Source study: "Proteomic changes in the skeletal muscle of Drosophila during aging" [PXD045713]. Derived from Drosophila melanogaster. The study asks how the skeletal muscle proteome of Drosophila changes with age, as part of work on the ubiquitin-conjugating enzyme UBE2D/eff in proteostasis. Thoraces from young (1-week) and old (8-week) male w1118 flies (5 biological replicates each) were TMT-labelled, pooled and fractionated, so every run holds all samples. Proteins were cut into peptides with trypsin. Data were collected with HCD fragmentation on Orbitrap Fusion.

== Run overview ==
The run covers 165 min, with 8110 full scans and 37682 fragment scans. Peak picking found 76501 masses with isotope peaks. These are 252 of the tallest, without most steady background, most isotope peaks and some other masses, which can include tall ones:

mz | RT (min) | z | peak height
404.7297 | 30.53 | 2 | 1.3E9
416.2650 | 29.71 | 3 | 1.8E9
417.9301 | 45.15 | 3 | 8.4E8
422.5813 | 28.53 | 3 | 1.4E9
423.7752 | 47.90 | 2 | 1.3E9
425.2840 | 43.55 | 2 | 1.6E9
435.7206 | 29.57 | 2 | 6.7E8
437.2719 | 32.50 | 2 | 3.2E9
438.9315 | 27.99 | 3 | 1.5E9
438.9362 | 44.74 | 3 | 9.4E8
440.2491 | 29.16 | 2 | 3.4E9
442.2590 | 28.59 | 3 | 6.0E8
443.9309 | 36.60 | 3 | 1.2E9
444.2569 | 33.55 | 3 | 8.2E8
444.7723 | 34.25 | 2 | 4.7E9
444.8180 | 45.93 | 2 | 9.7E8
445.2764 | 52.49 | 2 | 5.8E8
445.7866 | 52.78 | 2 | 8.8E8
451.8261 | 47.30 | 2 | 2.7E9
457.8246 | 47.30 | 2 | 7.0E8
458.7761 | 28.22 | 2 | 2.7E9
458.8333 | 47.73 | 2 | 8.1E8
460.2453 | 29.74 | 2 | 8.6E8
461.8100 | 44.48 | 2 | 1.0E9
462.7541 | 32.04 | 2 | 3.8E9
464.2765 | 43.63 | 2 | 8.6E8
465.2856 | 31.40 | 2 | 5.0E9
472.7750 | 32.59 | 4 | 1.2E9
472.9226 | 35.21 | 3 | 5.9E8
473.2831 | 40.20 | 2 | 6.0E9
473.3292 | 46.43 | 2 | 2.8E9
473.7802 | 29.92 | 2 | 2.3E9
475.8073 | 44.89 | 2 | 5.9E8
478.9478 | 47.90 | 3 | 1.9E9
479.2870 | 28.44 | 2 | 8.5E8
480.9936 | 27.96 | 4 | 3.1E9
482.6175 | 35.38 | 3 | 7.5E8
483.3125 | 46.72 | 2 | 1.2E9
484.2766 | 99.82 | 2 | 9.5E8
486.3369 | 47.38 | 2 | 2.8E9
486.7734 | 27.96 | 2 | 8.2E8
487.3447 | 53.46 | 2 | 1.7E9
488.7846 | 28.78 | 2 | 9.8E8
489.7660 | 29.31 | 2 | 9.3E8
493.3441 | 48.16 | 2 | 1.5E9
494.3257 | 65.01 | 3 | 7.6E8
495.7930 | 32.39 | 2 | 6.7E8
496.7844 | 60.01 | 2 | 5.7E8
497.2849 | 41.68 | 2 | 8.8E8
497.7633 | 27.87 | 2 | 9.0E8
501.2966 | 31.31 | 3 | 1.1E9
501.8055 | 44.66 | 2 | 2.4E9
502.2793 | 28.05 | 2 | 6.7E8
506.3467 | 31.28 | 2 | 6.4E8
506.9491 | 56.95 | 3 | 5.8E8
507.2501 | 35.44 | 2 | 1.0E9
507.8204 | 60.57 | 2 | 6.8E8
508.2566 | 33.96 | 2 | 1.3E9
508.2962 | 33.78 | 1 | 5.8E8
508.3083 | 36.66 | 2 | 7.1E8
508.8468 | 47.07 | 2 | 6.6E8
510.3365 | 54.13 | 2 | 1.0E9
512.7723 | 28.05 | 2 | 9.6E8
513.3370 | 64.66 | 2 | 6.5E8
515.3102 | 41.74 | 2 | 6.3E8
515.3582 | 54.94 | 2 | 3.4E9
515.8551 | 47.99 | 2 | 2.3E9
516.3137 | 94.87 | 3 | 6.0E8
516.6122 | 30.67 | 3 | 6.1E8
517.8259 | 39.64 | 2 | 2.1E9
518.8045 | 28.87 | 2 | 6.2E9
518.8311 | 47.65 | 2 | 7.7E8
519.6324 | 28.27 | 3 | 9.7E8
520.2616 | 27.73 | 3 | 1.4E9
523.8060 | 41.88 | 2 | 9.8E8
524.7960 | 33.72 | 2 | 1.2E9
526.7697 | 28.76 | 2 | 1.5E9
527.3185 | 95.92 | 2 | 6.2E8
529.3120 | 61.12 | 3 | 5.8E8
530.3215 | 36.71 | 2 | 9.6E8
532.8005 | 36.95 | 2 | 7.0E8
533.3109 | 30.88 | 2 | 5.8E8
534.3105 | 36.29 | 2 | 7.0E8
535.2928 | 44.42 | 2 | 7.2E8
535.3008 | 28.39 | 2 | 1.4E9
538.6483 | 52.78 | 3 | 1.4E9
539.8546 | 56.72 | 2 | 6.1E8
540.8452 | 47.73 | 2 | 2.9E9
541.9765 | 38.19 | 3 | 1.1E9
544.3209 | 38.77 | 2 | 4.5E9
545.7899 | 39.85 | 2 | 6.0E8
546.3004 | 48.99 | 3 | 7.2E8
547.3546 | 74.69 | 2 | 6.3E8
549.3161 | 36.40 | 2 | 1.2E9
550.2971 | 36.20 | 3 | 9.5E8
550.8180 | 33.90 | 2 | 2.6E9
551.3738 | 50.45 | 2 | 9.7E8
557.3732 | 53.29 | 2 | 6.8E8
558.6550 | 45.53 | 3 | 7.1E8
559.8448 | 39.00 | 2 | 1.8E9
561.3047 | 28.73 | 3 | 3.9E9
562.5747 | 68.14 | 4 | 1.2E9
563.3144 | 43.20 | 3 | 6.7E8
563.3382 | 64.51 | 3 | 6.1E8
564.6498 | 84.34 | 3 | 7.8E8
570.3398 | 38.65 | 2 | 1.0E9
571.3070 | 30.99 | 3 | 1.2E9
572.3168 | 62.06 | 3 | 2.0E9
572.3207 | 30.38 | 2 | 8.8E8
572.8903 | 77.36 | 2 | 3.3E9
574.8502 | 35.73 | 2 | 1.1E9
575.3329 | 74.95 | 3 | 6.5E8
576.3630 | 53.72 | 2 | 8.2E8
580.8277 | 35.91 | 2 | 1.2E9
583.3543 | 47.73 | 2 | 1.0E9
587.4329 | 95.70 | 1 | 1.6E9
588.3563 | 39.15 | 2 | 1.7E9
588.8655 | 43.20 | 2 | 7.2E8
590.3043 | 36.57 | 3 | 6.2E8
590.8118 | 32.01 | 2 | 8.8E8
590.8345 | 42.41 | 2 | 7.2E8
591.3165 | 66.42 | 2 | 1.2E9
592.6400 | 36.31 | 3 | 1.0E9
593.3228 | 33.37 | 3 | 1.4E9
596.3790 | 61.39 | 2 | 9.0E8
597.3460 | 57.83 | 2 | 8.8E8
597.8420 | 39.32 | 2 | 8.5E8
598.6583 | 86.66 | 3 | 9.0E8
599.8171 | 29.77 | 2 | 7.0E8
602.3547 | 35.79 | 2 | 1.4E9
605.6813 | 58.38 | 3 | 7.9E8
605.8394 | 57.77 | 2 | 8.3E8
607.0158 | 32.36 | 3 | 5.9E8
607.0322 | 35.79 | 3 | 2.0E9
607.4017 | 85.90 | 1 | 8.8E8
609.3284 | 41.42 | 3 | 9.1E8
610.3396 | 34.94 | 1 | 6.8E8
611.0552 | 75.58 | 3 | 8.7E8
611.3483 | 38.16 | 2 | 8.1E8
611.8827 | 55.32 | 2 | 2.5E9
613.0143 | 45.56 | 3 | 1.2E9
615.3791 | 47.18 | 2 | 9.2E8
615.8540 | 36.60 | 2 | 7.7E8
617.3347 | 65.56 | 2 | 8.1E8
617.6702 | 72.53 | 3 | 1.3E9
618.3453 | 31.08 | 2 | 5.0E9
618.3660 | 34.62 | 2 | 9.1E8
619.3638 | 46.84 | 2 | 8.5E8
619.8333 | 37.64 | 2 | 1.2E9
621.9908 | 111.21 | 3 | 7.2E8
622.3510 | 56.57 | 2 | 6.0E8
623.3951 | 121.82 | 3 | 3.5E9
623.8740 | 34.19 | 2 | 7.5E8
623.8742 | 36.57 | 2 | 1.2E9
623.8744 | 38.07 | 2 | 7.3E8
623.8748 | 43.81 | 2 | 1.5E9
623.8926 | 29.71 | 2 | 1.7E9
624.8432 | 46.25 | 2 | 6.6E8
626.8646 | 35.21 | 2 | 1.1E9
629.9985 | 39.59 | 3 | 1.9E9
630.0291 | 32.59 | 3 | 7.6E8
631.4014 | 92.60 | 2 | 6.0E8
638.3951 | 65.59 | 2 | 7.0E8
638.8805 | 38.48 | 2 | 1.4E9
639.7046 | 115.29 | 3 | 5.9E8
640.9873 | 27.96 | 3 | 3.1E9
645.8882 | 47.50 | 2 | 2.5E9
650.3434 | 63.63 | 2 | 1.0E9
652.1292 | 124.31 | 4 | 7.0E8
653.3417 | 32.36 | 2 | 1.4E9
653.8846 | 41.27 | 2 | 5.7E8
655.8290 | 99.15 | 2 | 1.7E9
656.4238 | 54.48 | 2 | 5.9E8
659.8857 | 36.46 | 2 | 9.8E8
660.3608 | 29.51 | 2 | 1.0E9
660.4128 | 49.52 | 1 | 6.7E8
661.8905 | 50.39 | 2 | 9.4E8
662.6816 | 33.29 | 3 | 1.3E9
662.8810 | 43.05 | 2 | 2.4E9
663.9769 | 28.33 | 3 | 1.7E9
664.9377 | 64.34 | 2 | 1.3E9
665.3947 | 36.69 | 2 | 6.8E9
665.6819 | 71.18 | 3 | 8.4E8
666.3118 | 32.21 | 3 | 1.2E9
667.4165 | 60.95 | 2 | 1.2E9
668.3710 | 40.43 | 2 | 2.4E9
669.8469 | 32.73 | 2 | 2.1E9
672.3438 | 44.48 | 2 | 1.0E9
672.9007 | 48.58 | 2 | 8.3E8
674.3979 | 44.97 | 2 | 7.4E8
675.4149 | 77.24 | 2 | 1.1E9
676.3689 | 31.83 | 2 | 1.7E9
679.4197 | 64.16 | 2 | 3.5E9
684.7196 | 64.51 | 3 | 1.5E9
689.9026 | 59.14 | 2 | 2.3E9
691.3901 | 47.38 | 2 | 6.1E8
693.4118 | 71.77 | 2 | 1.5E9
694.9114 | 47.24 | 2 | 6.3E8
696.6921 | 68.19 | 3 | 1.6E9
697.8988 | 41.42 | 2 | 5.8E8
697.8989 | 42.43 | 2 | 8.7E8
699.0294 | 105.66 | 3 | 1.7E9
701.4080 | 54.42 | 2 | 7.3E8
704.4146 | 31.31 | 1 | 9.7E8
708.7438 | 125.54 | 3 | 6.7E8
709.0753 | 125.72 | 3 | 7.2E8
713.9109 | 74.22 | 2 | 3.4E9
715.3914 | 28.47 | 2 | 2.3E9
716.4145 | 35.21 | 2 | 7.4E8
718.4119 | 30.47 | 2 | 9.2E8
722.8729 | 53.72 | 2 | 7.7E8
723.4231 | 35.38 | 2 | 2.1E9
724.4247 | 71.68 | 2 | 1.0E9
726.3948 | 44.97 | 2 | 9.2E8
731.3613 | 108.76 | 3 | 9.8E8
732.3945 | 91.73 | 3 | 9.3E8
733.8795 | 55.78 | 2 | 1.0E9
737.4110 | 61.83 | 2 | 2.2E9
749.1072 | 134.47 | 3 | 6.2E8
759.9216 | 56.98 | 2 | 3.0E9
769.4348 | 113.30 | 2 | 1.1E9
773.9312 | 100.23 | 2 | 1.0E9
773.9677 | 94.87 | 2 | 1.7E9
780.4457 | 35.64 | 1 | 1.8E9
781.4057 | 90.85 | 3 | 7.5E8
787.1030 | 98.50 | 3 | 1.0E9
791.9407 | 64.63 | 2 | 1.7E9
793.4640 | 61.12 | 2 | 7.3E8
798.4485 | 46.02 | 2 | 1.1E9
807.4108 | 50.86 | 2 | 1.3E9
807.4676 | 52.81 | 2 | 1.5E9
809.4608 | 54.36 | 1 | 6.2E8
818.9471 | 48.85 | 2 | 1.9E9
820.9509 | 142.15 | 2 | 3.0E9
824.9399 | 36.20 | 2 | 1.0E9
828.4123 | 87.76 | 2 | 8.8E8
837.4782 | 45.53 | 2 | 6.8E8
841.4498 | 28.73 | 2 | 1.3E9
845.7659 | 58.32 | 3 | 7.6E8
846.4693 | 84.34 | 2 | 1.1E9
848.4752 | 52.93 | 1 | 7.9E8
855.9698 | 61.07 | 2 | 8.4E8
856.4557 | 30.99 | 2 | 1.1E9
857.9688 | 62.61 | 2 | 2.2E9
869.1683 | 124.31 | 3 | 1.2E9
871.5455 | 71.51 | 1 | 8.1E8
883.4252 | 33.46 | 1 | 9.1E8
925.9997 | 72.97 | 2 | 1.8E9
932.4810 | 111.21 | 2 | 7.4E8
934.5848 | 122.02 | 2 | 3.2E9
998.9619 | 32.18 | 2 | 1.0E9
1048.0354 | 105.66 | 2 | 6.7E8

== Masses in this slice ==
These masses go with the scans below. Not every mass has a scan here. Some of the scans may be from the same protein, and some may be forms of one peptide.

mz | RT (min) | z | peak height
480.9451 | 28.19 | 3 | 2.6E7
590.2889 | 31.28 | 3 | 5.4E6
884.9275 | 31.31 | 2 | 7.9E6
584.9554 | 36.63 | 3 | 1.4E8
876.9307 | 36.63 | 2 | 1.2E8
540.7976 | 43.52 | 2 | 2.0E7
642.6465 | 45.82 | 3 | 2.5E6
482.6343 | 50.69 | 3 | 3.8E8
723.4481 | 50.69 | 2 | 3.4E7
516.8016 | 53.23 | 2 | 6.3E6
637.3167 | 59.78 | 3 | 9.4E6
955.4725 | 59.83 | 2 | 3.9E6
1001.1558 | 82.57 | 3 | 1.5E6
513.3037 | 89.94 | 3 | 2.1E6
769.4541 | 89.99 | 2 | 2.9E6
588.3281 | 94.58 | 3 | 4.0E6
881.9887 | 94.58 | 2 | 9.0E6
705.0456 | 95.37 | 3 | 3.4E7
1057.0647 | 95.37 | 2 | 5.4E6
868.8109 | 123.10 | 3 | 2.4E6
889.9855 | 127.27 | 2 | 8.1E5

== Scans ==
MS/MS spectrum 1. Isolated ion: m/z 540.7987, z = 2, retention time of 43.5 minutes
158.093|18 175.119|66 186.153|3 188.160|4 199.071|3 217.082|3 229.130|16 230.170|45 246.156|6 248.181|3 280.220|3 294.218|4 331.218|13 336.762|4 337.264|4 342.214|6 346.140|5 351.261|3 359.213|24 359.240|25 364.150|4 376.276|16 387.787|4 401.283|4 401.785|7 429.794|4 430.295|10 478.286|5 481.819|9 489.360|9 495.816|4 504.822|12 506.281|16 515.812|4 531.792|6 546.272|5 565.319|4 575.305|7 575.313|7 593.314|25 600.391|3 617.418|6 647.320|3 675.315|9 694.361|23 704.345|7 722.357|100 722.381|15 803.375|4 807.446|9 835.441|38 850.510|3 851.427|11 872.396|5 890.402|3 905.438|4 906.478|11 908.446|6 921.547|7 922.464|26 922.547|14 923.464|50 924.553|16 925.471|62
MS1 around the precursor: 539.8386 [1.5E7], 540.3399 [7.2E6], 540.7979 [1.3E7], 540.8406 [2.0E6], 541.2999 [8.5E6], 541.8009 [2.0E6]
Annotation: y1-NH3 at 158.093; y1 at 175.119; internal SE-H2O at 199.071; internal SE at 217.082; y2-NH3 at 229.130; cleaved tag at 230.170; y2 at 246.156; a1 at 331.218; y3-NH3 at 342.214; internal FSE-H2O at 346.140; b1 at 359.213; y3 at 359.240; internal FSE at 364.150; a2 at 478.286; b2 at 506.281; parent-H2O++ at 531.792; a3 at 565.319; b3-H2O at 575.305; y5 at 575.313; b3 at 593.314; a4 at 694.361; b4-H2O at 704.345; b4 at 722.357; y6 at 722.381; a5 at 807.446; b5 at 835.441; b6 at 906.478
Top candidate: (tmt)-EFSELAR - very strong, 99%

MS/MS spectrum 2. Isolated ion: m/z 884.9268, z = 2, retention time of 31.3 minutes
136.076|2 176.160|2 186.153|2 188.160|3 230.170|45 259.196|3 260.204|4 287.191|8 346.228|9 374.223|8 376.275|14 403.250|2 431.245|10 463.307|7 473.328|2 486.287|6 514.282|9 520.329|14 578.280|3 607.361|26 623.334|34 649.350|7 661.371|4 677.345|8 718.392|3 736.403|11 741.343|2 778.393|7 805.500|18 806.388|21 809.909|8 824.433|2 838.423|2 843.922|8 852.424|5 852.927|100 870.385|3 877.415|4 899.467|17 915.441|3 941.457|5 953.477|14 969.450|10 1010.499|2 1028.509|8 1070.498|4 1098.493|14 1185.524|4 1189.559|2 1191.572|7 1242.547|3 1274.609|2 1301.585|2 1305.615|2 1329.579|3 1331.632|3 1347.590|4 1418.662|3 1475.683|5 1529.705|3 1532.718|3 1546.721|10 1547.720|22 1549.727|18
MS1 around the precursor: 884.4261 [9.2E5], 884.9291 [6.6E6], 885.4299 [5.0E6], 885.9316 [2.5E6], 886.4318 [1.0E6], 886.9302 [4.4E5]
Annotation: Y immonium at 136.076; cleaved tag at 230.170; a1 at 259.196; b1 at 287.191; a2 at 346.228; b2 at 374.223; y1 at 376.275; a3 at 403.250; b3 at 431.245; y2 at 463.307; b4-CH4SO at 514.282; y3 at 520.329; b4 at 578.280; y4 at 607.361; b5-CH4SO at 677.345; y5-H2O at 718.392; y5 at 736.403; b5 at 741.343; b6-CH4SO at 806.388; parent-CH4SO++ at 852.927; b6 at 870.385; y6 at 899.467; b7-CH4SO at 969.450; y7-H2O at 1010.499; y7 at 1028.509; b8-CH4SO at 1098.493; b9-CH4SO at 1185.524; y8 at 1191.572; b10-CH4SO at 1242.547; y9-CH4SO at 1274.609; b11-CH4SO at 1329.579; y10-CH4SO at 1331.632; y11-CH4SO at 1418.662
Top candidate: (tmt)-GSGM(ox)YEYESGSK(tmt) - very strong, 99%

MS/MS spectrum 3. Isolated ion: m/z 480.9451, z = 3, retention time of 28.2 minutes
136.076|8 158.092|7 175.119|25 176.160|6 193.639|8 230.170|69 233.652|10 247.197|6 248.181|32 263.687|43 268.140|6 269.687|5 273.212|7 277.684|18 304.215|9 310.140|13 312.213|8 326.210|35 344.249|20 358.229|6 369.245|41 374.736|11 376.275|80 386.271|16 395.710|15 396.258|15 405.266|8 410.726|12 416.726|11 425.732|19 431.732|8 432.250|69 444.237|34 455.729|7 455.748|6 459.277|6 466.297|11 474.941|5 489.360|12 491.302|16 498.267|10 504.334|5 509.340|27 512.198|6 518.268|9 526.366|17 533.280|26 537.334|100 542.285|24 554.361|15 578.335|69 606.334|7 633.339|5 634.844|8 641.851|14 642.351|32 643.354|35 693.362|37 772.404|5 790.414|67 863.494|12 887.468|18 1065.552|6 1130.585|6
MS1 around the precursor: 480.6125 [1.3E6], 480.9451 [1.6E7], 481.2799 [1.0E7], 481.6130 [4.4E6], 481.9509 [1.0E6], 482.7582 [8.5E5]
Annotation: b1++ at 193.639; cleaved tag at 230.170; b2-NH3++ at 233.652; b3++ at 277.684; internal PPD at 310.140; b4++ at 326.210; b5++ at 374.736; y1 at 376.275; b1 at 386.271; y5++ at 395.710; b6++ at 432.250; y6++ at 444.237; b2-NH3 at 466.297; parent-H2O+++ at 474.941; y2 at 491.302; internal PPDSD at 512.198; a3 at 526.366; b8++ at 533.280; b3-NH3 at 537.334; b3 at 554.361; y3 at 578.335; y4 at 693.362; y5-H2O at 772.404; y5 at 790.414; b6 at 863.494; y6 at 887.468; b8 at 1065.552
Top candidate: (tmt)-RPAPPDSDK(tmt) - very strong, 99%

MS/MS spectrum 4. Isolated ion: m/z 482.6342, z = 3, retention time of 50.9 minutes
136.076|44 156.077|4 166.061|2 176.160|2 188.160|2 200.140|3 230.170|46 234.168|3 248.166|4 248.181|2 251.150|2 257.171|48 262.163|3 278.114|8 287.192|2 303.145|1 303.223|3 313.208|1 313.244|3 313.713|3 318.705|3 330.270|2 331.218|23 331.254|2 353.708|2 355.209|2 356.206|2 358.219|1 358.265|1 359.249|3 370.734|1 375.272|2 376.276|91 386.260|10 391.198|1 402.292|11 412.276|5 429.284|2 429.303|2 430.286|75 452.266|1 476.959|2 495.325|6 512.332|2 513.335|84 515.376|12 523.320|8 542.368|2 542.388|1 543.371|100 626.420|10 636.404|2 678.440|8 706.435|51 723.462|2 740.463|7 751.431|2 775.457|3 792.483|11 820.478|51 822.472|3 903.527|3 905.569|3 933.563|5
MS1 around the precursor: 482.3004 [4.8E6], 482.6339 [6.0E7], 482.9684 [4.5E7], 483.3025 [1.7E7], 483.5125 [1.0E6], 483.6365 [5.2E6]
Annotation: Y immonium at 136.076; cleaved tag at 230.170; internal IH at 251.150; y2++ at 257.171; internal YN at 278.114; a1 at 303.223; y3++ at 313.713; b1 at 331.218; y1-H2O at 358.265; y1-NH3 at 359.249; y4++ at 370.734; y1 at 376.276; internal IYN at 391.198; a2 at 402.292; b2-H2O at 412.276; b2 at 430.286; y5++ at 452.266; parent-NH3+++ at 476.959; y2-H2O at 495.325; y2 at 513.335; a3 at 515.376; b3 at 543.371; y3 at 626.420; a4 at 678.440; b4 at 706.435; y4 at 740.463; a5 at 792.483; b5 at 820.478; y5 at 903.527; a6 at 905.569; b6 at 933.563
Top candidate: (tmt)-TVIYNIHK(tmt) - very strong, 99%

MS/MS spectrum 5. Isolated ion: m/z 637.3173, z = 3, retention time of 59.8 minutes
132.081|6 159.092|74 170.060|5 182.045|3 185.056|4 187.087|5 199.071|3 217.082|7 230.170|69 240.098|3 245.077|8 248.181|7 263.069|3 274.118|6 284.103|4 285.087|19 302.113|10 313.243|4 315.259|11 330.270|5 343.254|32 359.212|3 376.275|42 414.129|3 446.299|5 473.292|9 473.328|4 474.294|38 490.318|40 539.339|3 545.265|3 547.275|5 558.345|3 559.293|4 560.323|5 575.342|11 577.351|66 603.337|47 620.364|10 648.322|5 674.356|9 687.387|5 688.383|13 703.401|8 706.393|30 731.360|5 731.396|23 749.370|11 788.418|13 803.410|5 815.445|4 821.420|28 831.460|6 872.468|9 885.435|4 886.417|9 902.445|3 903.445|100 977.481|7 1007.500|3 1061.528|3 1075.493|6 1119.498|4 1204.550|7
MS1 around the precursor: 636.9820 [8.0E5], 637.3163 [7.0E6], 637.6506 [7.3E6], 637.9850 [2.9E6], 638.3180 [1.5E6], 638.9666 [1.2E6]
Annotation: W immonium at 159.092; internal ES-H2O at 199.071; internal ES at 217.082; cleaved tag at 230.170; internal DE at 245.077; internal DW-CO at 274.118; internal DW at 302.113; a1 at 315.259; b1 at 343.254; y1 at 376.275; a2 at 446.299; y2-NH3 at 473.292; b2 at 474.294; y2 at 490.318; y3-NH3 at 560.323; a3 at 575.342; y3 at 577.351; b3 at 603.337; y4-H2O at 688.383; a4 at 703.401; y4 at 706.393; b4 at 731.396; b5 at 788.418; y5-H2O at 803.410; y5 at 821.420; b6-H2O at 885.435; b6-NH3 at 886.417; b6 at 903.445; y6 at 1007.500; b8 at 1204.550
Top candidate: (tmt)-LMEQGDWDESNK(tmt) - very strong, 99%

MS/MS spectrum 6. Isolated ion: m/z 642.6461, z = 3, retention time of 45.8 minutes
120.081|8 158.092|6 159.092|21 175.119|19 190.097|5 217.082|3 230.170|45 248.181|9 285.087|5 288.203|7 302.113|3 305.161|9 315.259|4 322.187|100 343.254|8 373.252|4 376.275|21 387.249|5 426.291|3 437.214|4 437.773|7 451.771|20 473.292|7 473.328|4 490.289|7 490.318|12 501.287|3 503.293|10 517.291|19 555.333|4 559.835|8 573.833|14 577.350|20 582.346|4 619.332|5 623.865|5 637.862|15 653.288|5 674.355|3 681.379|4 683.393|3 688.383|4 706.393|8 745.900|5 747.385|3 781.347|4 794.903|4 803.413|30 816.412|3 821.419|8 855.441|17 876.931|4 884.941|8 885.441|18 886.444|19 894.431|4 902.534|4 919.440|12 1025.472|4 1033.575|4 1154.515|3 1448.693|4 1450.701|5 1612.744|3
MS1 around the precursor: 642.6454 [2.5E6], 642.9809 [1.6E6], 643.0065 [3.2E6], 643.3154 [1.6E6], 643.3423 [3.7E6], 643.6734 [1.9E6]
Against scan 5, the neutral mass is about 15.99 Da heavier. Recurring here: that scan's b1, y1, y2, y3, y4 and y5. Shifted by that mass: that scan's b2 to 490.289, b3 to 619.332, b4 to 747.385, b6 to 919.440.
Annotation: W immonium at 159.092; cleaved tag at 230.170; a1 at 315.259; b1 at 343.254; y1 at 376.275; b2-CH4SO at 426.291; y2-NH3 at 473.292; b2 at 490.289; y2 at 490.318; b3-CH4SO at 555.333; y3 at 577.350; b3 at 619.332; b4-CH4SO at 683.393; y4-H2O at 688.383; y4 at 706.393; b4 at 747.385; y5-H2O at 803.413; y5 at 821.419; b6-CH4SO at 855.441; b6 at 919.440
Top candidate: (tmt)-LM(ox)EQGDWDESNK(tmt) - very strong, 99%

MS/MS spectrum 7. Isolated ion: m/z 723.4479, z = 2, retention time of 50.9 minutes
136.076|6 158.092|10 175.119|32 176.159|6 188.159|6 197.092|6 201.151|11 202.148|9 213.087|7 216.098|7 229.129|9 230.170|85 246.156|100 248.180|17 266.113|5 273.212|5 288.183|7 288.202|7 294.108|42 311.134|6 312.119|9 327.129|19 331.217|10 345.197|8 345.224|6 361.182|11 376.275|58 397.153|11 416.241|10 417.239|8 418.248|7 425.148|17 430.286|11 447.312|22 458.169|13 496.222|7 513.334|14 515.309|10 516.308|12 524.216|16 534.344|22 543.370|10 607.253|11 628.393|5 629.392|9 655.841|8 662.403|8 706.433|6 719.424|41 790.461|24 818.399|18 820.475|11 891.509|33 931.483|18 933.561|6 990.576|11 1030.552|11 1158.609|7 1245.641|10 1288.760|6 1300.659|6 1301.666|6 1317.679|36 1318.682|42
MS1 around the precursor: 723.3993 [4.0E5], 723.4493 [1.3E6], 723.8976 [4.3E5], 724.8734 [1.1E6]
The same neutral mass as scan 4, at another charge and at about the same time. Recurring here: that scan's b1, b2, b3, b4, b5, b6, y1 and y2.
Annotation: Y immonium at 136.076; cleaved tag at 230.170; b1 at 331.217; y1 at 376.275; b2 at 430.286; y2 at 513.334; b3 at 543.370; b4 at 706.433; b5 at 820.475; b6 at 933.561
Top candidate: (tmt)-TVIYNIHK(tmt) - strong, 90%

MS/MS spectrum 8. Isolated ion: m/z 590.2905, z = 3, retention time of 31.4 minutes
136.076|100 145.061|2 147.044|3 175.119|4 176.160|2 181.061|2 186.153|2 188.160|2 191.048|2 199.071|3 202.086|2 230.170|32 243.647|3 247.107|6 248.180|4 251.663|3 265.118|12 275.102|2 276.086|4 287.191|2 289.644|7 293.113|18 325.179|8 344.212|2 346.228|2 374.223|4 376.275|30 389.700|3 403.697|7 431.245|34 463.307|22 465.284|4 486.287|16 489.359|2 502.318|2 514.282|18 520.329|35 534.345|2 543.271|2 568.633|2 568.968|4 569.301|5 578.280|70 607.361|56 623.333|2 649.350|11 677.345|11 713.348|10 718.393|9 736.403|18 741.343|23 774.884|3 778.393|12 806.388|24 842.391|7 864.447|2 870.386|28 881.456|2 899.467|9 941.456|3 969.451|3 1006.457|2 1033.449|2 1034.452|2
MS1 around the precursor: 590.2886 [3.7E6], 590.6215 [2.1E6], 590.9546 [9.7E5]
Same neutral mass as scan 2, at another charge and at about the same time. Recurring here: scan 2's b5, b6, y1, y2, y3, y4, y5 and y6.
Annotation: Y immonium at 136.076; internal SG at 145.061; cleaved tag at 230.170; y3-H2O++ at 251.663; internal YE-CO at 265.118; internal YE-H2O at 275.102; b1 at 287.191; internal YE at 293.113; a2 at 346.228; b2 at 374.223; y1 at 376.275; b3 at 431.245; y2 at 463.307; y3-H2O at 502.318; b4-CH4SO at 514.282; y3 at 520.329; b4 at 578.280; y4 at 607.361; b5-CH4SO at 677.345; a5 at 713.348; y5-H2O at 718.393; y5 at 736.403; b5 at 741.343; b6-CH4SO at 806.388; a6 at 842.391; b6 at 870.386; y6-H2O at 881.456; y6 at 899.467; b7-CH4SO at 969.451; b7 at 1033.449; b7 isotope at 1034.452
Top candidate: (tmt)-GSGM(ox)YEYESGSK(tmt) - strong, 90%

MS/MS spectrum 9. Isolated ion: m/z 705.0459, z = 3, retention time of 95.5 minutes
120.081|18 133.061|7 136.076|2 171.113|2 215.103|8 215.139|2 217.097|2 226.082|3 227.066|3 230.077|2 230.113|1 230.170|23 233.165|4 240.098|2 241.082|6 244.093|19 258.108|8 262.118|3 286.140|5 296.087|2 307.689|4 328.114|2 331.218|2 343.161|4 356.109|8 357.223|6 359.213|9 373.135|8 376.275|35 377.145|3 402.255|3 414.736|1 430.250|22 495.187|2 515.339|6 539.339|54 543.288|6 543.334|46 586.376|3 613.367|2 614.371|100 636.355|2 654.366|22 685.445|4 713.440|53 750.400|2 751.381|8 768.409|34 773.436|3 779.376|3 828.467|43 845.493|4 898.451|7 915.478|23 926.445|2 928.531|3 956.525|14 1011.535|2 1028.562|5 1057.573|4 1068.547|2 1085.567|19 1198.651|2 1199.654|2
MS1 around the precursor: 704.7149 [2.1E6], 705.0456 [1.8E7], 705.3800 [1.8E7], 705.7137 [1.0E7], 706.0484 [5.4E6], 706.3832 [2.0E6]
Annotation: F immonium at 120.081; Y immonium at 136.076; internal AV at 171.113; internal VD at 215.103; internal ND at 230.077; internal QE-CO at 230.113; cleaved tag at 230.170; internal QE-H2O at 240.098; internal DQ at 244.093; internal QE at 258.108; internal FN at 262.118; internal AVD at 286.140; a1 at 331.218; internal VDQ at 343.161; b1 at 359.213; internal DQE at 373.135; y1 at 376.275; internal FND at 377.145; a2 at 402.255; b2 at 430.250; a3 at 515.339; y2 at 539.339; b3 at 543.334; a4 at 586.376; b4 at 614.371; y3-H2O at 636.355; y3 at 654.366; a5 at 685.445; b5 at 713.440; y4-H2O at 750.400; y4-NH3 at 751.381; y4 at 768.409; b6 at 828.467; y5-NH3 at 898.451; y5 at 915.478; a7 at 928.531; b7 at 956.525; y6-NH3 at 1011.535; y6 at 1028.562; a8 at 1057.573; b8-NH3 at 1068.547; b8 at 1085.567; b9 at 1198.651; b9 isotope at 1199.654
Top candidate: (tmt)-EAIAVDQELFNDYK(tmt) - very strong, 99%

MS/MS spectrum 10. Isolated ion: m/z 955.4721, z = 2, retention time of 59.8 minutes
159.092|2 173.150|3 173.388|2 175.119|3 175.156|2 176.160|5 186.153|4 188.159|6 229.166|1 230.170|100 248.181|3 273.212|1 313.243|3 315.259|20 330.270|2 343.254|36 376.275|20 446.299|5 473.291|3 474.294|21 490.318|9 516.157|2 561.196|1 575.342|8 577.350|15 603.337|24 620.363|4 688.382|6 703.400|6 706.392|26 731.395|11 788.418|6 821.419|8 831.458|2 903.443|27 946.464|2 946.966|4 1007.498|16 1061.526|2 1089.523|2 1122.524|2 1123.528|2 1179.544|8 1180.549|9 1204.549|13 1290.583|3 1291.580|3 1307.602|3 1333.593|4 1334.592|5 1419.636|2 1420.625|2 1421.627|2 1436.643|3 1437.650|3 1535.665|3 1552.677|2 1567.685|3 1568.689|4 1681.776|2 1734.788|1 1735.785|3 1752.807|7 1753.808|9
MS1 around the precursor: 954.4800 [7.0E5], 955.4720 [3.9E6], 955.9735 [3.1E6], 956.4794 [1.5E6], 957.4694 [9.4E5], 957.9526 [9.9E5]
The same neutral mass as scan 5, at another charge and at about the same time. Recurring here: that scan's b6, b8, y1, y2, y3, y4, y5 and y6.
Annotation: W immonium at 159.092; cleaved tag at 230.170; a1 at 315.259; b1 at 343.254; y1 at 376.275; a2 at 446.299; y2-NH3 at 473.291; b2 at 474.294; y2 at 490.318; a3 at 575.342; y3 at 577.350; b3 at 603.337; y4-H2O at 688.382; a4 at 703.400; y4 at 706.392; b4 at 731.395; b5 at 788.418; y5 at 821.419; b6 at 903.443; parent-H2O++ at 946.464; parent-NH3++ at 946.966; y6 at 1007.498; a7 at 1061.526; b7 at 1089.523; y7 at 1122.524; y7 isotope at 1123.528; y8 at 1179.544; y8 isotope at 1180.549; b8 at 1204.549; y9-NH3 at 1290.583; y9-NH3 isotope at 1291.580; y9 at 1307.602; b9 at 1333.593; b9 isotope at 1334.592; b10 at 1420.625; b10 isotope at 1421.627; y10 at 1436.643; y10 isotope at 1437.650; y11 at 1567.685; y11 isotope at 1568.689
Top candidate: (tmt)-LMEQGDWDESNK(tmt) - very strong, 99%

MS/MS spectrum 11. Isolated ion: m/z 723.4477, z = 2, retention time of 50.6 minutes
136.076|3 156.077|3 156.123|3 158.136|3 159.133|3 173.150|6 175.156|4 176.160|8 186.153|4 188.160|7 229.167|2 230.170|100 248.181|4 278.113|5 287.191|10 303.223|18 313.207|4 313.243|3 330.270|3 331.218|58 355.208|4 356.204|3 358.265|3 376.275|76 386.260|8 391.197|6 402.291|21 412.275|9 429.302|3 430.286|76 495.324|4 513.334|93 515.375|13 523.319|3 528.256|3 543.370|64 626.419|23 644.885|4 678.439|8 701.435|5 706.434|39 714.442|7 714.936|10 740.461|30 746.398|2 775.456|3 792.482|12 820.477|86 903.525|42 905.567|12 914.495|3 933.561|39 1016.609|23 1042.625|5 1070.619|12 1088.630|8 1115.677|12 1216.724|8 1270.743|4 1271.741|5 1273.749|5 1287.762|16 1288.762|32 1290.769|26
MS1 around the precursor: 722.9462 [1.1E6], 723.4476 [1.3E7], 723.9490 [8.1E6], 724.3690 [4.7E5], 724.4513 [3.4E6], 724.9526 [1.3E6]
Same neutral mass as scan 4, at another charge and at about the same time. Shared peaks include scan 4's b4, b5, b6, y1, y2, y3, y4 and y5.
Annotation: Y immonium at 136.076; cleaved tag at 230.170; internal YN at 278.113; a1 at 303.223; b1 at 331.218; y1-H2O at 358.265; y1 at 376.275; internal IYN at 391.197; a2 at 402.291; b2-H2O at 412.275; b2 at 430.286; y2-H2O at 495.324; y2 at 513.334; a3 at 515.375; internal YNIH at 528.256; b3 at 543.370; y3 at 626.419; a4 at 678.439; b4 at 706.434; parent-H2O++ at 714.442; parent-NH3++ at 714.936; y4 at 740.461; a5 at 792.482; b5 at 820.477; y5 at 903.525; a6 at 905.567; b6 at 933.561; y6 at 1016.609; a7 at 1042.625; b7 at 1070.619; y7 at 1115.677
Top candidate: (tmt)-TVIYNIHK(tmt) - very strong, 99%

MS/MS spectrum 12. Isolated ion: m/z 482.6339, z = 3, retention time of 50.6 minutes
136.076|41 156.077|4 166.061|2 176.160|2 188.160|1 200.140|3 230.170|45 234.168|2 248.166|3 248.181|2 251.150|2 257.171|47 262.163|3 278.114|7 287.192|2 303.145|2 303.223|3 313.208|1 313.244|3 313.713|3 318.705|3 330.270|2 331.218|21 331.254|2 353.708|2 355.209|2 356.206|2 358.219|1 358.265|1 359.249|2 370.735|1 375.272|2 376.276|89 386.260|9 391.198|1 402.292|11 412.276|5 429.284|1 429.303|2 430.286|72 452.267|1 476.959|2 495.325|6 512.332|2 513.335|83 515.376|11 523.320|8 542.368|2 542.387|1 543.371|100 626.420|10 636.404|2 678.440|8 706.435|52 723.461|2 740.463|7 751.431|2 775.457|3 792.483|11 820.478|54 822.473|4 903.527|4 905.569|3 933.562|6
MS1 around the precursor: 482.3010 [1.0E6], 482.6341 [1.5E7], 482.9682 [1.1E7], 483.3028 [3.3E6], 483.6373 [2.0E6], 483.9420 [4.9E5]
Same precursor as scan 4 and at about the same time. Recurring here: scan 4's y2, y2++, y3, y3++, y4, y4++, y5 and y5++.
Annotation: Y immonium at 136.076; cleaved tag at 230.170; internal IH at 251.150; y2++ at 257.171; internal YN at 278.114; a1 at 303.223; y3++ at 313.713; b1 at 331.218; y1-H2O at 358.265; y1-NH3 at 359.249; y4++ at 370.735; y1 at 376.276; internal IYN at 391.198; a2 at 402.292; b2-H2O at 412.276; b2 at 430.286; y5++ at 452.267; parent-NH3+++ at 476.959; y2-H2O at 495.325; y2 at 513.335; a3 at 515.376; b3 at 543.371; y3 at 626.420; a4 at 678.440; b4 at 706.435; y4 at 740.463; a5 at 792.483; b5 at 820.478; y5 at 903.527; a6 at 905.569; b6 at 933.562
Top candidate: (tmt)-TVIYNIHK(tmt) - very strong, 99%

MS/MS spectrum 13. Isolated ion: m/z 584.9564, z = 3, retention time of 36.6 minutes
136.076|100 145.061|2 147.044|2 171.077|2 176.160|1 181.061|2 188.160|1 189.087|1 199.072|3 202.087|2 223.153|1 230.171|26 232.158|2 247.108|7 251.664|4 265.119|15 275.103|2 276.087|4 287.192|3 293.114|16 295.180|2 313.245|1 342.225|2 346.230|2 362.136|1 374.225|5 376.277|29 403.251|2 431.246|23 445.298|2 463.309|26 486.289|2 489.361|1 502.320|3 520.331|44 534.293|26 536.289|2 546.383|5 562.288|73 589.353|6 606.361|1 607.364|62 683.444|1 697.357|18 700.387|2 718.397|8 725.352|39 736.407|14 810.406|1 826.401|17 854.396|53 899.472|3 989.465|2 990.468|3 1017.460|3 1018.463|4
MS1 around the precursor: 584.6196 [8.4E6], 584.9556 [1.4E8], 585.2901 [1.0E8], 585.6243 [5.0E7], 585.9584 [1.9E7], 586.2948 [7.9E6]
Compared with scan 2, this peptide measures about 15.99 Da lighter. The peaks in common include that scan's b2, b3, y1, y2, y3, y4, y5 and y6. Moved by the same mass: that scan's b4 to 562.288, b5 to 725.352, b6 to 854.396.
Annotation: Y immonium at 136.076; internal SG at 145.061; y2-H2O++ at 223.153; cleaved tag at 230.171; y2++ at 232.158; y3-H2O++ at 251.664; internal YE-CO at 265.119; internal YE-H2O at 275.103; b1 at 287.192; internal YE at 293.114; y4-H2O++ at 295.180; a2 at 346.230; b2 at 374.225; y1 at 376.277; a3 at 403.251; b3 at 431.246; y2-H2O at 445.298; y2 at 463.309; y3-H2O at 502.320; y3 at 520.331; a4 at 534.293; b4 at 562.288; y4-H2O at 589.353; y4 at 607.364; a5 at 697.357; y5-H2O at 718.397; b5 at 725.352; y5 at 736.407; a6 at 826.401; b6 at 854.396; y6 at 899.472; a7 at 989.465; a7 isotope at 990.468; b7 at 1017.460; b7 isotope at 1018.463
Top candidate: (tmt)-GSGMYEYESGSK(tmt) - very strong, 99%

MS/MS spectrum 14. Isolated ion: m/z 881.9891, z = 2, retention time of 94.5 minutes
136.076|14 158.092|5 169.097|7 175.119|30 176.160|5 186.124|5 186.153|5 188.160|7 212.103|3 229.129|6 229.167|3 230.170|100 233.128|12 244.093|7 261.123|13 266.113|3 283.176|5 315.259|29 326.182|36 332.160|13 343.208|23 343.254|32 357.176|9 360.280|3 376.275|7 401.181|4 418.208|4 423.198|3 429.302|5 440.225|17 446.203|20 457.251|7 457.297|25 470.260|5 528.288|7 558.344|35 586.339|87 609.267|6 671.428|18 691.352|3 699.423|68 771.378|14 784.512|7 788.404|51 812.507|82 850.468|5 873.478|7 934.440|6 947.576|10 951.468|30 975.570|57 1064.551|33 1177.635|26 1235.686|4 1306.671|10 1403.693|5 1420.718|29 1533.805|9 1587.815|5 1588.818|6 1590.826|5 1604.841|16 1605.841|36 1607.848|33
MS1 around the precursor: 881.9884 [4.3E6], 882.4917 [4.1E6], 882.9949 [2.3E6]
Annotation: Y immonium at 136.076; y1-NH3 at 158.092; internal PA at 169.097; y1 at 175.119; internal NP at 212.103; y2-NH3 at 229.129; cleaved tag at 230.170; internal YP-CO at 233.128; internal NE at 244.093; internal YP at 261.123; a1 at 315.259; y3-NH3 at 326.182; internal PYA at 332.160; y3 at 343.208; b1 at 343.254; internal NEI at 357.176; a2 at 429.302; y4-NH3 at 440.225; internal PYAN at 446.203; y4 at 457.251; b2 at 457.297; internal NEIL at 470.260; y5 at 528.288; a3 at 558.344; b3 at 586.339; a4 at 671.428; y6 at 691.352; b4 at 699.423; y7-NH3 at 771.378; a5 at 784.512; y7 at 788.404; b5 at 812.507; parent-NH3++ at 873.478; y8-NH3 at 934.440; a6 at 947.576; y8 at 951.468; b6 at 975.570; y9 at 1064.551; y10 at 1177.635; b8 at 1235.686; y11 at 1306.671; y12-NH3 at 1403.693; y12 at 1420.718
Top candidate: (tmt)-LNEILYPYANPAR - very strong, 99%

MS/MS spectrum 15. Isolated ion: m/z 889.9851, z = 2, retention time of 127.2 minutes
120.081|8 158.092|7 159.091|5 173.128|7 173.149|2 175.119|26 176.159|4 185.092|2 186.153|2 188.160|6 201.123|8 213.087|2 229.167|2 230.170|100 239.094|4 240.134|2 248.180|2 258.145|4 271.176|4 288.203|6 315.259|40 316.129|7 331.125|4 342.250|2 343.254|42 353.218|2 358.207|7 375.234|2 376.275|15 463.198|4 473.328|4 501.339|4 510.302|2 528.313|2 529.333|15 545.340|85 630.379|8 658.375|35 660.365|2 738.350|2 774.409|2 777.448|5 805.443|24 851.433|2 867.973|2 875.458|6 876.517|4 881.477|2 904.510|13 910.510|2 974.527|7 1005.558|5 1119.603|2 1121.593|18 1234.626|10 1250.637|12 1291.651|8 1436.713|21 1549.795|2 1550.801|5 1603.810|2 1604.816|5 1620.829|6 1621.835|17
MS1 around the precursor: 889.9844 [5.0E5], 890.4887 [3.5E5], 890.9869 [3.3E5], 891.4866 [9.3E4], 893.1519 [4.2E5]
Annotation: F immonium at 120.081; y1-NH3 at 158.092; W immonium at 159.091; internal VT-CO at 173.128; y1 at 175.119; internal VT at 201.123; cleaved tag at 230.170; internal GLS-H2O at 240.134; internal GLS at 258.145; y2-NH3 at 271.176; y2 at 288.203; a1 at 315.259; internal WE at 316.129; internal TND at 331.125; b1 at 343.254; y3-NH3 at 358.207; y3 at 375.234; internal WEF at 463.198; a2 at 501.339; y5-NH3 at 528.313; b2 at 529.333; y5 at 545.340; a3 at 630.379; b3 at 658.375; y6 at 660.365; y7 at 774.409; a4 at 777.448; b4 at 805.443; y8 at 875.458; a5 at 876.517; parent-NH3++ at 881.477; b5 at 904.510; y9 at 974.527; b6 at 1005.558; b7 at 1119.603; y10 at 1121.593; b8 at 1234.626; y11 at 1250.637; b9 at 1291.651; y12 at 1436.713
Top candidate: (tmt)-IWEFVTNDGLSLR - very strong, 99%

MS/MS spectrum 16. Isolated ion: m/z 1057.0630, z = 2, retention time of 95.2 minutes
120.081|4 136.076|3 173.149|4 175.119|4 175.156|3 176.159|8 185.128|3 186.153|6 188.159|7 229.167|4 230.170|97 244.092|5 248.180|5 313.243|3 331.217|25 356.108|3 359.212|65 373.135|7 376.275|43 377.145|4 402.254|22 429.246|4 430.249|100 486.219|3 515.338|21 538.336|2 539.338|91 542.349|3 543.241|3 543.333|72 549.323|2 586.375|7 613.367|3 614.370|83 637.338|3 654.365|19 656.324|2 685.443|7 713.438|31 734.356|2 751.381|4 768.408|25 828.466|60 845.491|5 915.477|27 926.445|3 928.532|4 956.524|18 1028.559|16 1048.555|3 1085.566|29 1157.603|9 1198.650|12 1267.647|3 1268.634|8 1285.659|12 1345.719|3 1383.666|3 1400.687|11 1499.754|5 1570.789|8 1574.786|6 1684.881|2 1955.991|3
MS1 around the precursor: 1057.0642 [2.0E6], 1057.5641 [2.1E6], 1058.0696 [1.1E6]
The same neutral mass as scan 9, at another charge and at about the same time. Recurring here: that scan's b8, b9, y1, y2, y3, y4, y5 and y6.
Annotation: F immonium at 120.081; Y immonium at 136.076; internal AI at 185.128; cleaved tag at 230.170; internal DQ at 244.092; a1 at 331.217; b1 at 359.212; internal DQE at 373.135; y1 at 376.275; internal FND at 377.145; a2 at 402.254; b2 at 430.249; internal DQEL at 486.219; a3 at 515.338; y2 at 539.338; b3 at 543.333; a4 at 586.375; b4 at 614.370; y3-NH3 at 637.338; y3 at 654.365; a5 at 685.443; b5 at 713.438; y4-NH3 at 751.381; y4 at 768.408; b6 at 828.466; y5 at 915.477; a7 at 928.532; b7 at 956.524; y6 at 1028.559; parent-NH3++ at 1048.555; b8 at 1085.566; y7 at 1157.603; b9 at 1198.650; y8-H2O at 1267.647; y8-NH3 at 1268.634; y8 at 1285.659; b10 at 1345.719; y9-NH3 at 1383.666; y9 at 1400.687; y10 at 1499.754; y11 at 1570.789; b12 at 1574.786
Top candidate: (tmt)-EAIAVDQELFNDYK(tmt) - very strong, 99%

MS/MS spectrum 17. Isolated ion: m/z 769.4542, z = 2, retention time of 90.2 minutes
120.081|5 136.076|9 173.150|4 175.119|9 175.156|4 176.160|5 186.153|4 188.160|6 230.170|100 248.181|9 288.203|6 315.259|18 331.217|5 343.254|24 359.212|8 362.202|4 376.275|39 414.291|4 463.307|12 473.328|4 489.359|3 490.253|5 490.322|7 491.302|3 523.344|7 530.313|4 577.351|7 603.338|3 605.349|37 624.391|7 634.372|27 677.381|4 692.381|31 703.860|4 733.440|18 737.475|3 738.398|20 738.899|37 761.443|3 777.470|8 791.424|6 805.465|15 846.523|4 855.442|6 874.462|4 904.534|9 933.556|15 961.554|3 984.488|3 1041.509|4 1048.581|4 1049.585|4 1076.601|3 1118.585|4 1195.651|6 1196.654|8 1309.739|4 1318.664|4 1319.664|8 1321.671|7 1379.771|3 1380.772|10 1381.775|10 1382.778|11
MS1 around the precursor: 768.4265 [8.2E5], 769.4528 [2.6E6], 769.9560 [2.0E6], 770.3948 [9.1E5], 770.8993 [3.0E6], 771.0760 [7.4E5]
Annotation: F immonium at 120.081; cleaved tag at 230.170; a1 at 315.259; b1 at 343.254; y1 at 376.275; y2 at 463.307; b2 at 490.322; y3 at 577.351; b3 at 605.349; y4 at 634.372; b4 at 692.381; y5 at 733.440; a5 at 777.470; b5 at 805.465; y6 at 846.523; b6 at 904.534; y7 at 933.556; b7 at 961.554; y8 at 1048.581; y8 isotope at 1049.585; y9 at 1195.651; y9 isotope at 1196.654
Top candidate: (tmt)-LFDSIVGNSK(tmt) - very strong, 99%

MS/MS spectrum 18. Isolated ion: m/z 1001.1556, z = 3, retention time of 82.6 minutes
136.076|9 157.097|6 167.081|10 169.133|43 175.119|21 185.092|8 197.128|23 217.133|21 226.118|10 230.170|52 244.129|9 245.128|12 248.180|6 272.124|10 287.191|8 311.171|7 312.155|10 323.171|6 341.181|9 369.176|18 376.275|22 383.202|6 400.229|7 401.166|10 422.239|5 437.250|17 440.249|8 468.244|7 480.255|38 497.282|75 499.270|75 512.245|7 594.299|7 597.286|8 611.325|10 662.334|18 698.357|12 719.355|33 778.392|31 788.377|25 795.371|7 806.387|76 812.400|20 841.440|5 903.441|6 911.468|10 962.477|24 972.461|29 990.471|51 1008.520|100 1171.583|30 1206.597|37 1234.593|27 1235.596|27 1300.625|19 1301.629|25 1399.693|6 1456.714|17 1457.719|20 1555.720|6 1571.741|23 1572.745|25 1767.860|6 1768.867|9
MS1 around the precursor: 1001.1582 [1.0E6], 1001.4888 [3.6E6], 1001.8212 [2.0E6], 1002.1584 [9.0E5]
Annotation: Y immonium at 136.076; internal GV at 157.097; internal SP-H2O at 167.081; internal PV-CO at 169.133; y1 at 175.119; internal SP at 185.092; internal PV at 197.128; internal PF-CO at 217.133; internal PQ at 226.118; cleaved tag at 230.170; internal PF at 245.128; internal SPS at 272.124; b1 at 287.191; internal PVN at 311.171; internal PVD at 312.155; internal PPQ at 323.171; internal SPSP at 369.176; y3-NH3 at 383.202; y3 at 400.229; internal DGVE at 401.166; internal PVDGV at 468.244; y4-NH3 at 480.255; y4 at 497.282; b3 at 499.270; internal PVNSN at 512.245; y5-NH3 at 594.299; internal PVDGVE at 597.286; y5 at 611.325; b4 at 662.334; y6 at 698.357; b5 at 719.355; a6 at 778.392; b6-H2O at 788.377; y7-NH3 at 795.371; b6 at 806.387; y7 at 812.400; b7 at 903.441; y8 at 911.468; a8 at 962.477; b8-H2O at 972.461; b8 at 990.471; y9 at 1008.520; y10 at 1171.583; a10 at 1206.597; b10 at 1234.593; b10 isotope at 1235.596; y11 at 1300.625; y11 isotope at 1301.629; y12 at 1399.693; y13 at 1456.714; y13 isotope at 1457.719; y14 at 1571.741; y14 isotope at 1572.745; y16 at 1767.860; y16 isotope at 1768.867
Top candidate: (tmt)-GPDYGSPSPFPVDGVEYPVNSNPPQR - very strong, 99%

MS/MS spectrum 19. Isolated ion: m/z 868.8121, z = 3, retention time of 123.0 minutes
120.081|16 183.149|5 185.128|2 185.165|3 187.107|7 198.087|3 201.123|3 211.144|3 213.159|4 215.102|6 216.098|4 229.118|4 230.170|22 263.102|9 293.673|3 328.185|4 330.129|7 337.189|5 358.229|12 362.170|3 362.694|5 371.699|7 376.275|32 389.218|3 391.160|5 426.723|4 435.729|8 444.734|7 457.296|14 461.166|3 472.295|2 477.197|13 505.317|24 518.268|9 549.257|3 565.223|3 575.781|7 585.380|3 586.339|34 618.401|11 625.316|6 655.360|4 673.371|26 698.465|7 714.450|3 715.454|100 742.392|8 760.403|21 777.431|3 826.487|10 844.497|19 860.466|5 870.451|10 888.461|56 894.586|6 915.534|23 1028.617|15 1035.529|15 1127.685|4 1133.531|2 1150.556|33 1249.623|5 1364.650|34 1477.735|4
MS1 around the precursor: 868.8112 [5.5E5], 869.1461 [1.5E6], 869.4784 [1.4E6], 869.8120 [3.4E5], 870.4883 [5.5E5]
Annotation: F immonium at 120.081; internal PL-CO at 183.149; internal LA at 185.128; internal LV-CO at 185.165; internal DV-CO at 187.107; internal SQ-H2O at 198.087; internal VE-CO at 201.123; internal PL at 211.144; internal LV at 213.159; internal DV at 215.102; internal SQ at 216.098; internal VE at 229.118; cleaved tag at 230.170; internal FD at 263.102; internal VDL at 328.185; internal DVD at 330.129; b1 at 358.229; internal FDV at 362.170; y1 at 376.275; internal QFD at 391.160; b2 at 457.296; internal FDVD at 477.197; y2 at 505.317; b3 at 586.339; y3 at 618.401; b4-H2O at 655.360; b4 at 673.371; y4 at 715.454; b5-H2O at 742.392; b5 at 760.403; y5-H2O at 826.487; y5 at 844.497; a6 at 860.466; b6-H2O at 870.451; b6 at 888.461; y6 at 915.534; y7 at 1028.617; b7 at 1035.529; y8 at 1127.685; b8-NH3 at 1133.531; b8 at 1150.556; b9 at 1249.623; b10 at 1364.650; b11 at 1477.735
Top candidate: (tmt)-QVESSQFDVDLVLAEPLEK(tmt) - very strong, 99%

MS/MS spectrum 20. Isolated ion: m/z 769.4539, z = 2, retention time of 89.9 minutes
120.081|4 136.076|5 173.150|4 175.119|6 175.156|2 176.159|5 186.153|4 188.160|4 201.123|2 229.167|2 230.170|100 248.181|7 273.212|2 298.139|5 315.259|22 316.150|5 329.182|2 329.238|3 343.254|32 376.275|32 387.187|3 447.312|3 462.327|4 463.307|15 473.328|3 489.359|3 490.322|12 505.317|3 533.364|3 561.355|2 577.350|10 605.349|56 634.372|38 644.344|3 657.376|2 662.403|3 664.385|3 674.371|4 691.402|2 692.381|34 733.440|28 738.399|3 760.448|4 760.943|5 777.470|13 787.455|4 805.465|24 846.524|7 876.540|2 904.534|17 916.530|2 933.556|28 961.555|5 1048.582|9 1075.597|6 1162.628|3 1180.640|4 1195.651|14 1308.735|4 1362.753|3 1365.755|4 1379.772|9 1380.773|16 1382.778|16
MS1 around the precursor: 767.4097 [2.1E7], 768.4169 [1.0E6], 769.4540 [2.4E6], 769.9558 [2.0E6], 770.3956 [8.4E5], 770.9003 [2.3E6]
Same precursor as scan 17 and at about the same time. Recurring here: scan 17's y2, y3, y4, y5, y6, y7, y8 and y9.
Annotation: F immonium at 120.081; internal SI at 201.123; cleaved tag at 230.170; internal DSI-H2O at 298.139; a1 at 315.259; internal DSI at 316.150; b1 at 343.254; y1 at 376.275; a2 at 462.327; y2 at 463.307; b2 at 490.322; y3 at 577.350; b3 at 605.349; y4 at 634.372; a4 at 664.385; b4-H2O at 674.371; b4 at 692.381; y5 at 733.440; parent-H2O++ at 760.448; parent-NH3++ at 760.943; a5 at 777.470; b5-H2O at 787.455; b5 at 805.465; y6 at 846.524; a6 at 876.540; b6 at 904.534; y7-NH3 at 916.530; y7 at 933.556; b7 at 961.555; y8 at 1048.582; b8 at 1075.597; b9 at 1162.628; y9 at 1195.651
Top candidate: (tmt)-LFDSIVGNSK(tmt) - very strong, 99%

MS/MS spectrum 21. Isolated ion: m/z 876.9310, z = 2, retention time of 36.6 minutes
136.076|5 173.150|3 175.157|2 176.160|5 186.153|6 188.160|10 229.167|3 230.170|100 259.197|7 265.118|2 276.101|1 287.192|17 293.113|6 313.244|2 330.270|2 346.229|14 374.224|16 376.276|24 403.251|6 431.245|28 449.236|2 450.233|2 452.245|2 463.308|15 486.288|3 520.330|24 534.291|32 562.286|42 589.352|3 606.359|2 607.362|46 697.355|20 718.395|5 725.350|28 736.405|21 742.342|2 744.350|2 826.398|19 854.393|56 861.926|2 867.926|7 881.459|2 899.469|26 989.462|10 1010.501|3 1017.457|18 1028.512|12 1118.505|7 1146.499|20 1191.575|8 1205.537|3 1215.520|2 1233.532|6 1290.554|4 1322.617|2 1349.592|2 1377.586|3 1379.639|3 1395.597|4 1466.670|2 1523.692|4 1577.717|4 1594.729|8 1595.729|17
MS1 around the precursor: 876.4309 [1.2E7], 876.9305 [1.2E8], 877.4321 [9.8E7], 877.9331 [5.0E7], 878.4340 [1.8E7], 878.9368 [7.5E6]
Same neutral mass as scan 13, at another charge and at about the same time. The peaks in common include scan 13's b6, b7, y1, y2, y3, y4, y5 and y6.
Annotation: Y immonium at 136.076; cleaved tag at 230.170; a1 at 259.197; internal YE-CO at 265.118; internal SGM at 276.101; b1 at 287.192; internal YE at 293.113; a2 at 346.229; b2 at 374.224; y1 at 376.276; a3 at 403.251; b3 at 431.245; y6++ at 450.233; y2 at 463.308; y3 at 520.330; a4 at 534.291; b4 at 562.286; y4-H2O at 589.352; y4 at 607.362; a5 at 697.355; y5-H2O at 718.395; b5 at 725.350; y5 at 736.405; a6 at 826.398; b6 at 854.393; parent-H2O++ at 867.926; y6-H2O at 881.459; y6 at 899.469; a7 at 989.462; y7-H2O at 1010.501; b7 at 1017.457; y7 at 1028.512; a8 at 1118.505; b8 at 1146.499; y8 at 1191.575; a9 at 1205.537; b9-H2O at 1215.520; b9 at 1233.532; b10 at 1290.554; y9 at 1322.617; a11 at 1349.592; b11 at 1377.586; y10 at 1379.639; y11 at 1466.670
Top candidate: (tmt)-GSGMYEYESGSK(tmt) - very strong, 99%

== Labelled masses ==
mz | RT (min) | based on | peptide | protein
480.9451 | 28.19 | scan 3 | (tmt)-RPAPPDSDK(tmt) | Osbp
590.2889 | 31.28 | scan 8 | (tmt)-GSGM(ox)YEYESGSK(tmt) | Uncharacterized protein, isoform C (Q0E980)
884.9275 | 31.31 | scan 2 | (tmt)-GSGM(ox)YEYESGSK(tmt) | Uncharacterized protein, isoform C (Q0E980)
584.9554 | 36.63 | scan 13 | (tmt)-GSGMYEYESGSK(tmt) | Uncharacterized protein, isoform C (Q0E980)
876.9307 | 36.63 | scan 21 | (tmt)-GSGMYEYESGSK(tmt) | Uncharacterized protein, isoform C (Q0E980)
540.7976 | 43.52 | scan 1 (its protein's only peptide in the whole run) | (tmt)-EFSELAR | SerRS-m (rests on one peptide)
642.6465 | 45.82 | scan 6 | (tmt)-LM(ox)EQGDWDESNK(tmt) | Osbp
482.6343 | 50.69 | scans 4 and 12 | (tmt)-TVIYNIHK(tmt) | Uncharacterized protein, isoform C (Q0E980)
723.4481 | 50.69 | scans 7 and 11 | (tmt)-TVIYNIHK(tmt) | Uncharacterized protein, isoform C (Q0E980)
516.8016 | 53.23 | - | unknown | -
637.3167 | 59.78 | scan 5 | (tmt)-LMEQGDWDESNK(tmt) | Osbp
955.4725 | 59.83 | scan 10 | (tmt)-LMEQGDWDESNK(tmt) | Osbp
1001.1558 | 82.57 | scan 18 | (tmt)-GPDYGSPSPFPVDGVEYPVNSNPPQR | Uncharacterized protein, isoform C (Q0E980)
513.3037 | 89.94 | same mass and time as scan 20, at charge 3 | (tmt)-LFDSIVGNSK(tmt) | Plc21C
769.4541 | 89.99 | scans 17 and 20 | (tmt)-LFDSIVGNSK(tmt) | Plc21C
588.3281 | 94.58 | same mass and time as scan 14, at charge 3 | (tmt)-LNEILYPYANPAR | Plc21C
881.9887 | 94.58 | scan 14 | (tmt)-LNEILYPYANPAR | Plc21C
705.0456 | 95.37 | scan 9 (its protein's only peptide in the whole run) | (tmt)-EAIAVDQELFNDYK(tmt) | Naxe (rests on one peptide)
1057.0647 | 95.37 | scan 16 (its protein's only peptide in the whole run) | (tmt)-EAIAVDQELFNDYK(tmt) | Naxe (rests on one peptide)
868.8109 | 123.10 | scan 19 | (tmt)-QVESSQFDVDLVLAEPLEK(tmt) | Plc21C
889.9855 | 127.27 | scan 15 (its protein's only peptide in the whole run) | (tmt)-IWEFVTNDGLSLR | Cubn2 (rests on one peptide)

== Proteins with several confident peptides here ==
- Scans 2, 4, 7, 8, 11, 12, 13, 18 and 21: 3 peptides of Uncharacterized protein, isoform C (Dmel\CG8547, Q0E980). These scans cover residues 352-359, 475-500 and 580-591 of its 618 residues.
- Scans 3, 5, 6 and 10: 2 peptides of Oxysterol-binding protein (Osbp, O18397). These scans cover residues 661-669 and 700-711 of its 784 residues.
- Scans 14, 17, 19 and 20: 3 peptides of 1-phosphatidylinositol 4,5-bisphosphate phosphodiesterase classes I and II (Plc21C, P25455). These scans cover residues 229-238, 260-272 and 982-1000 of its 1318 residues.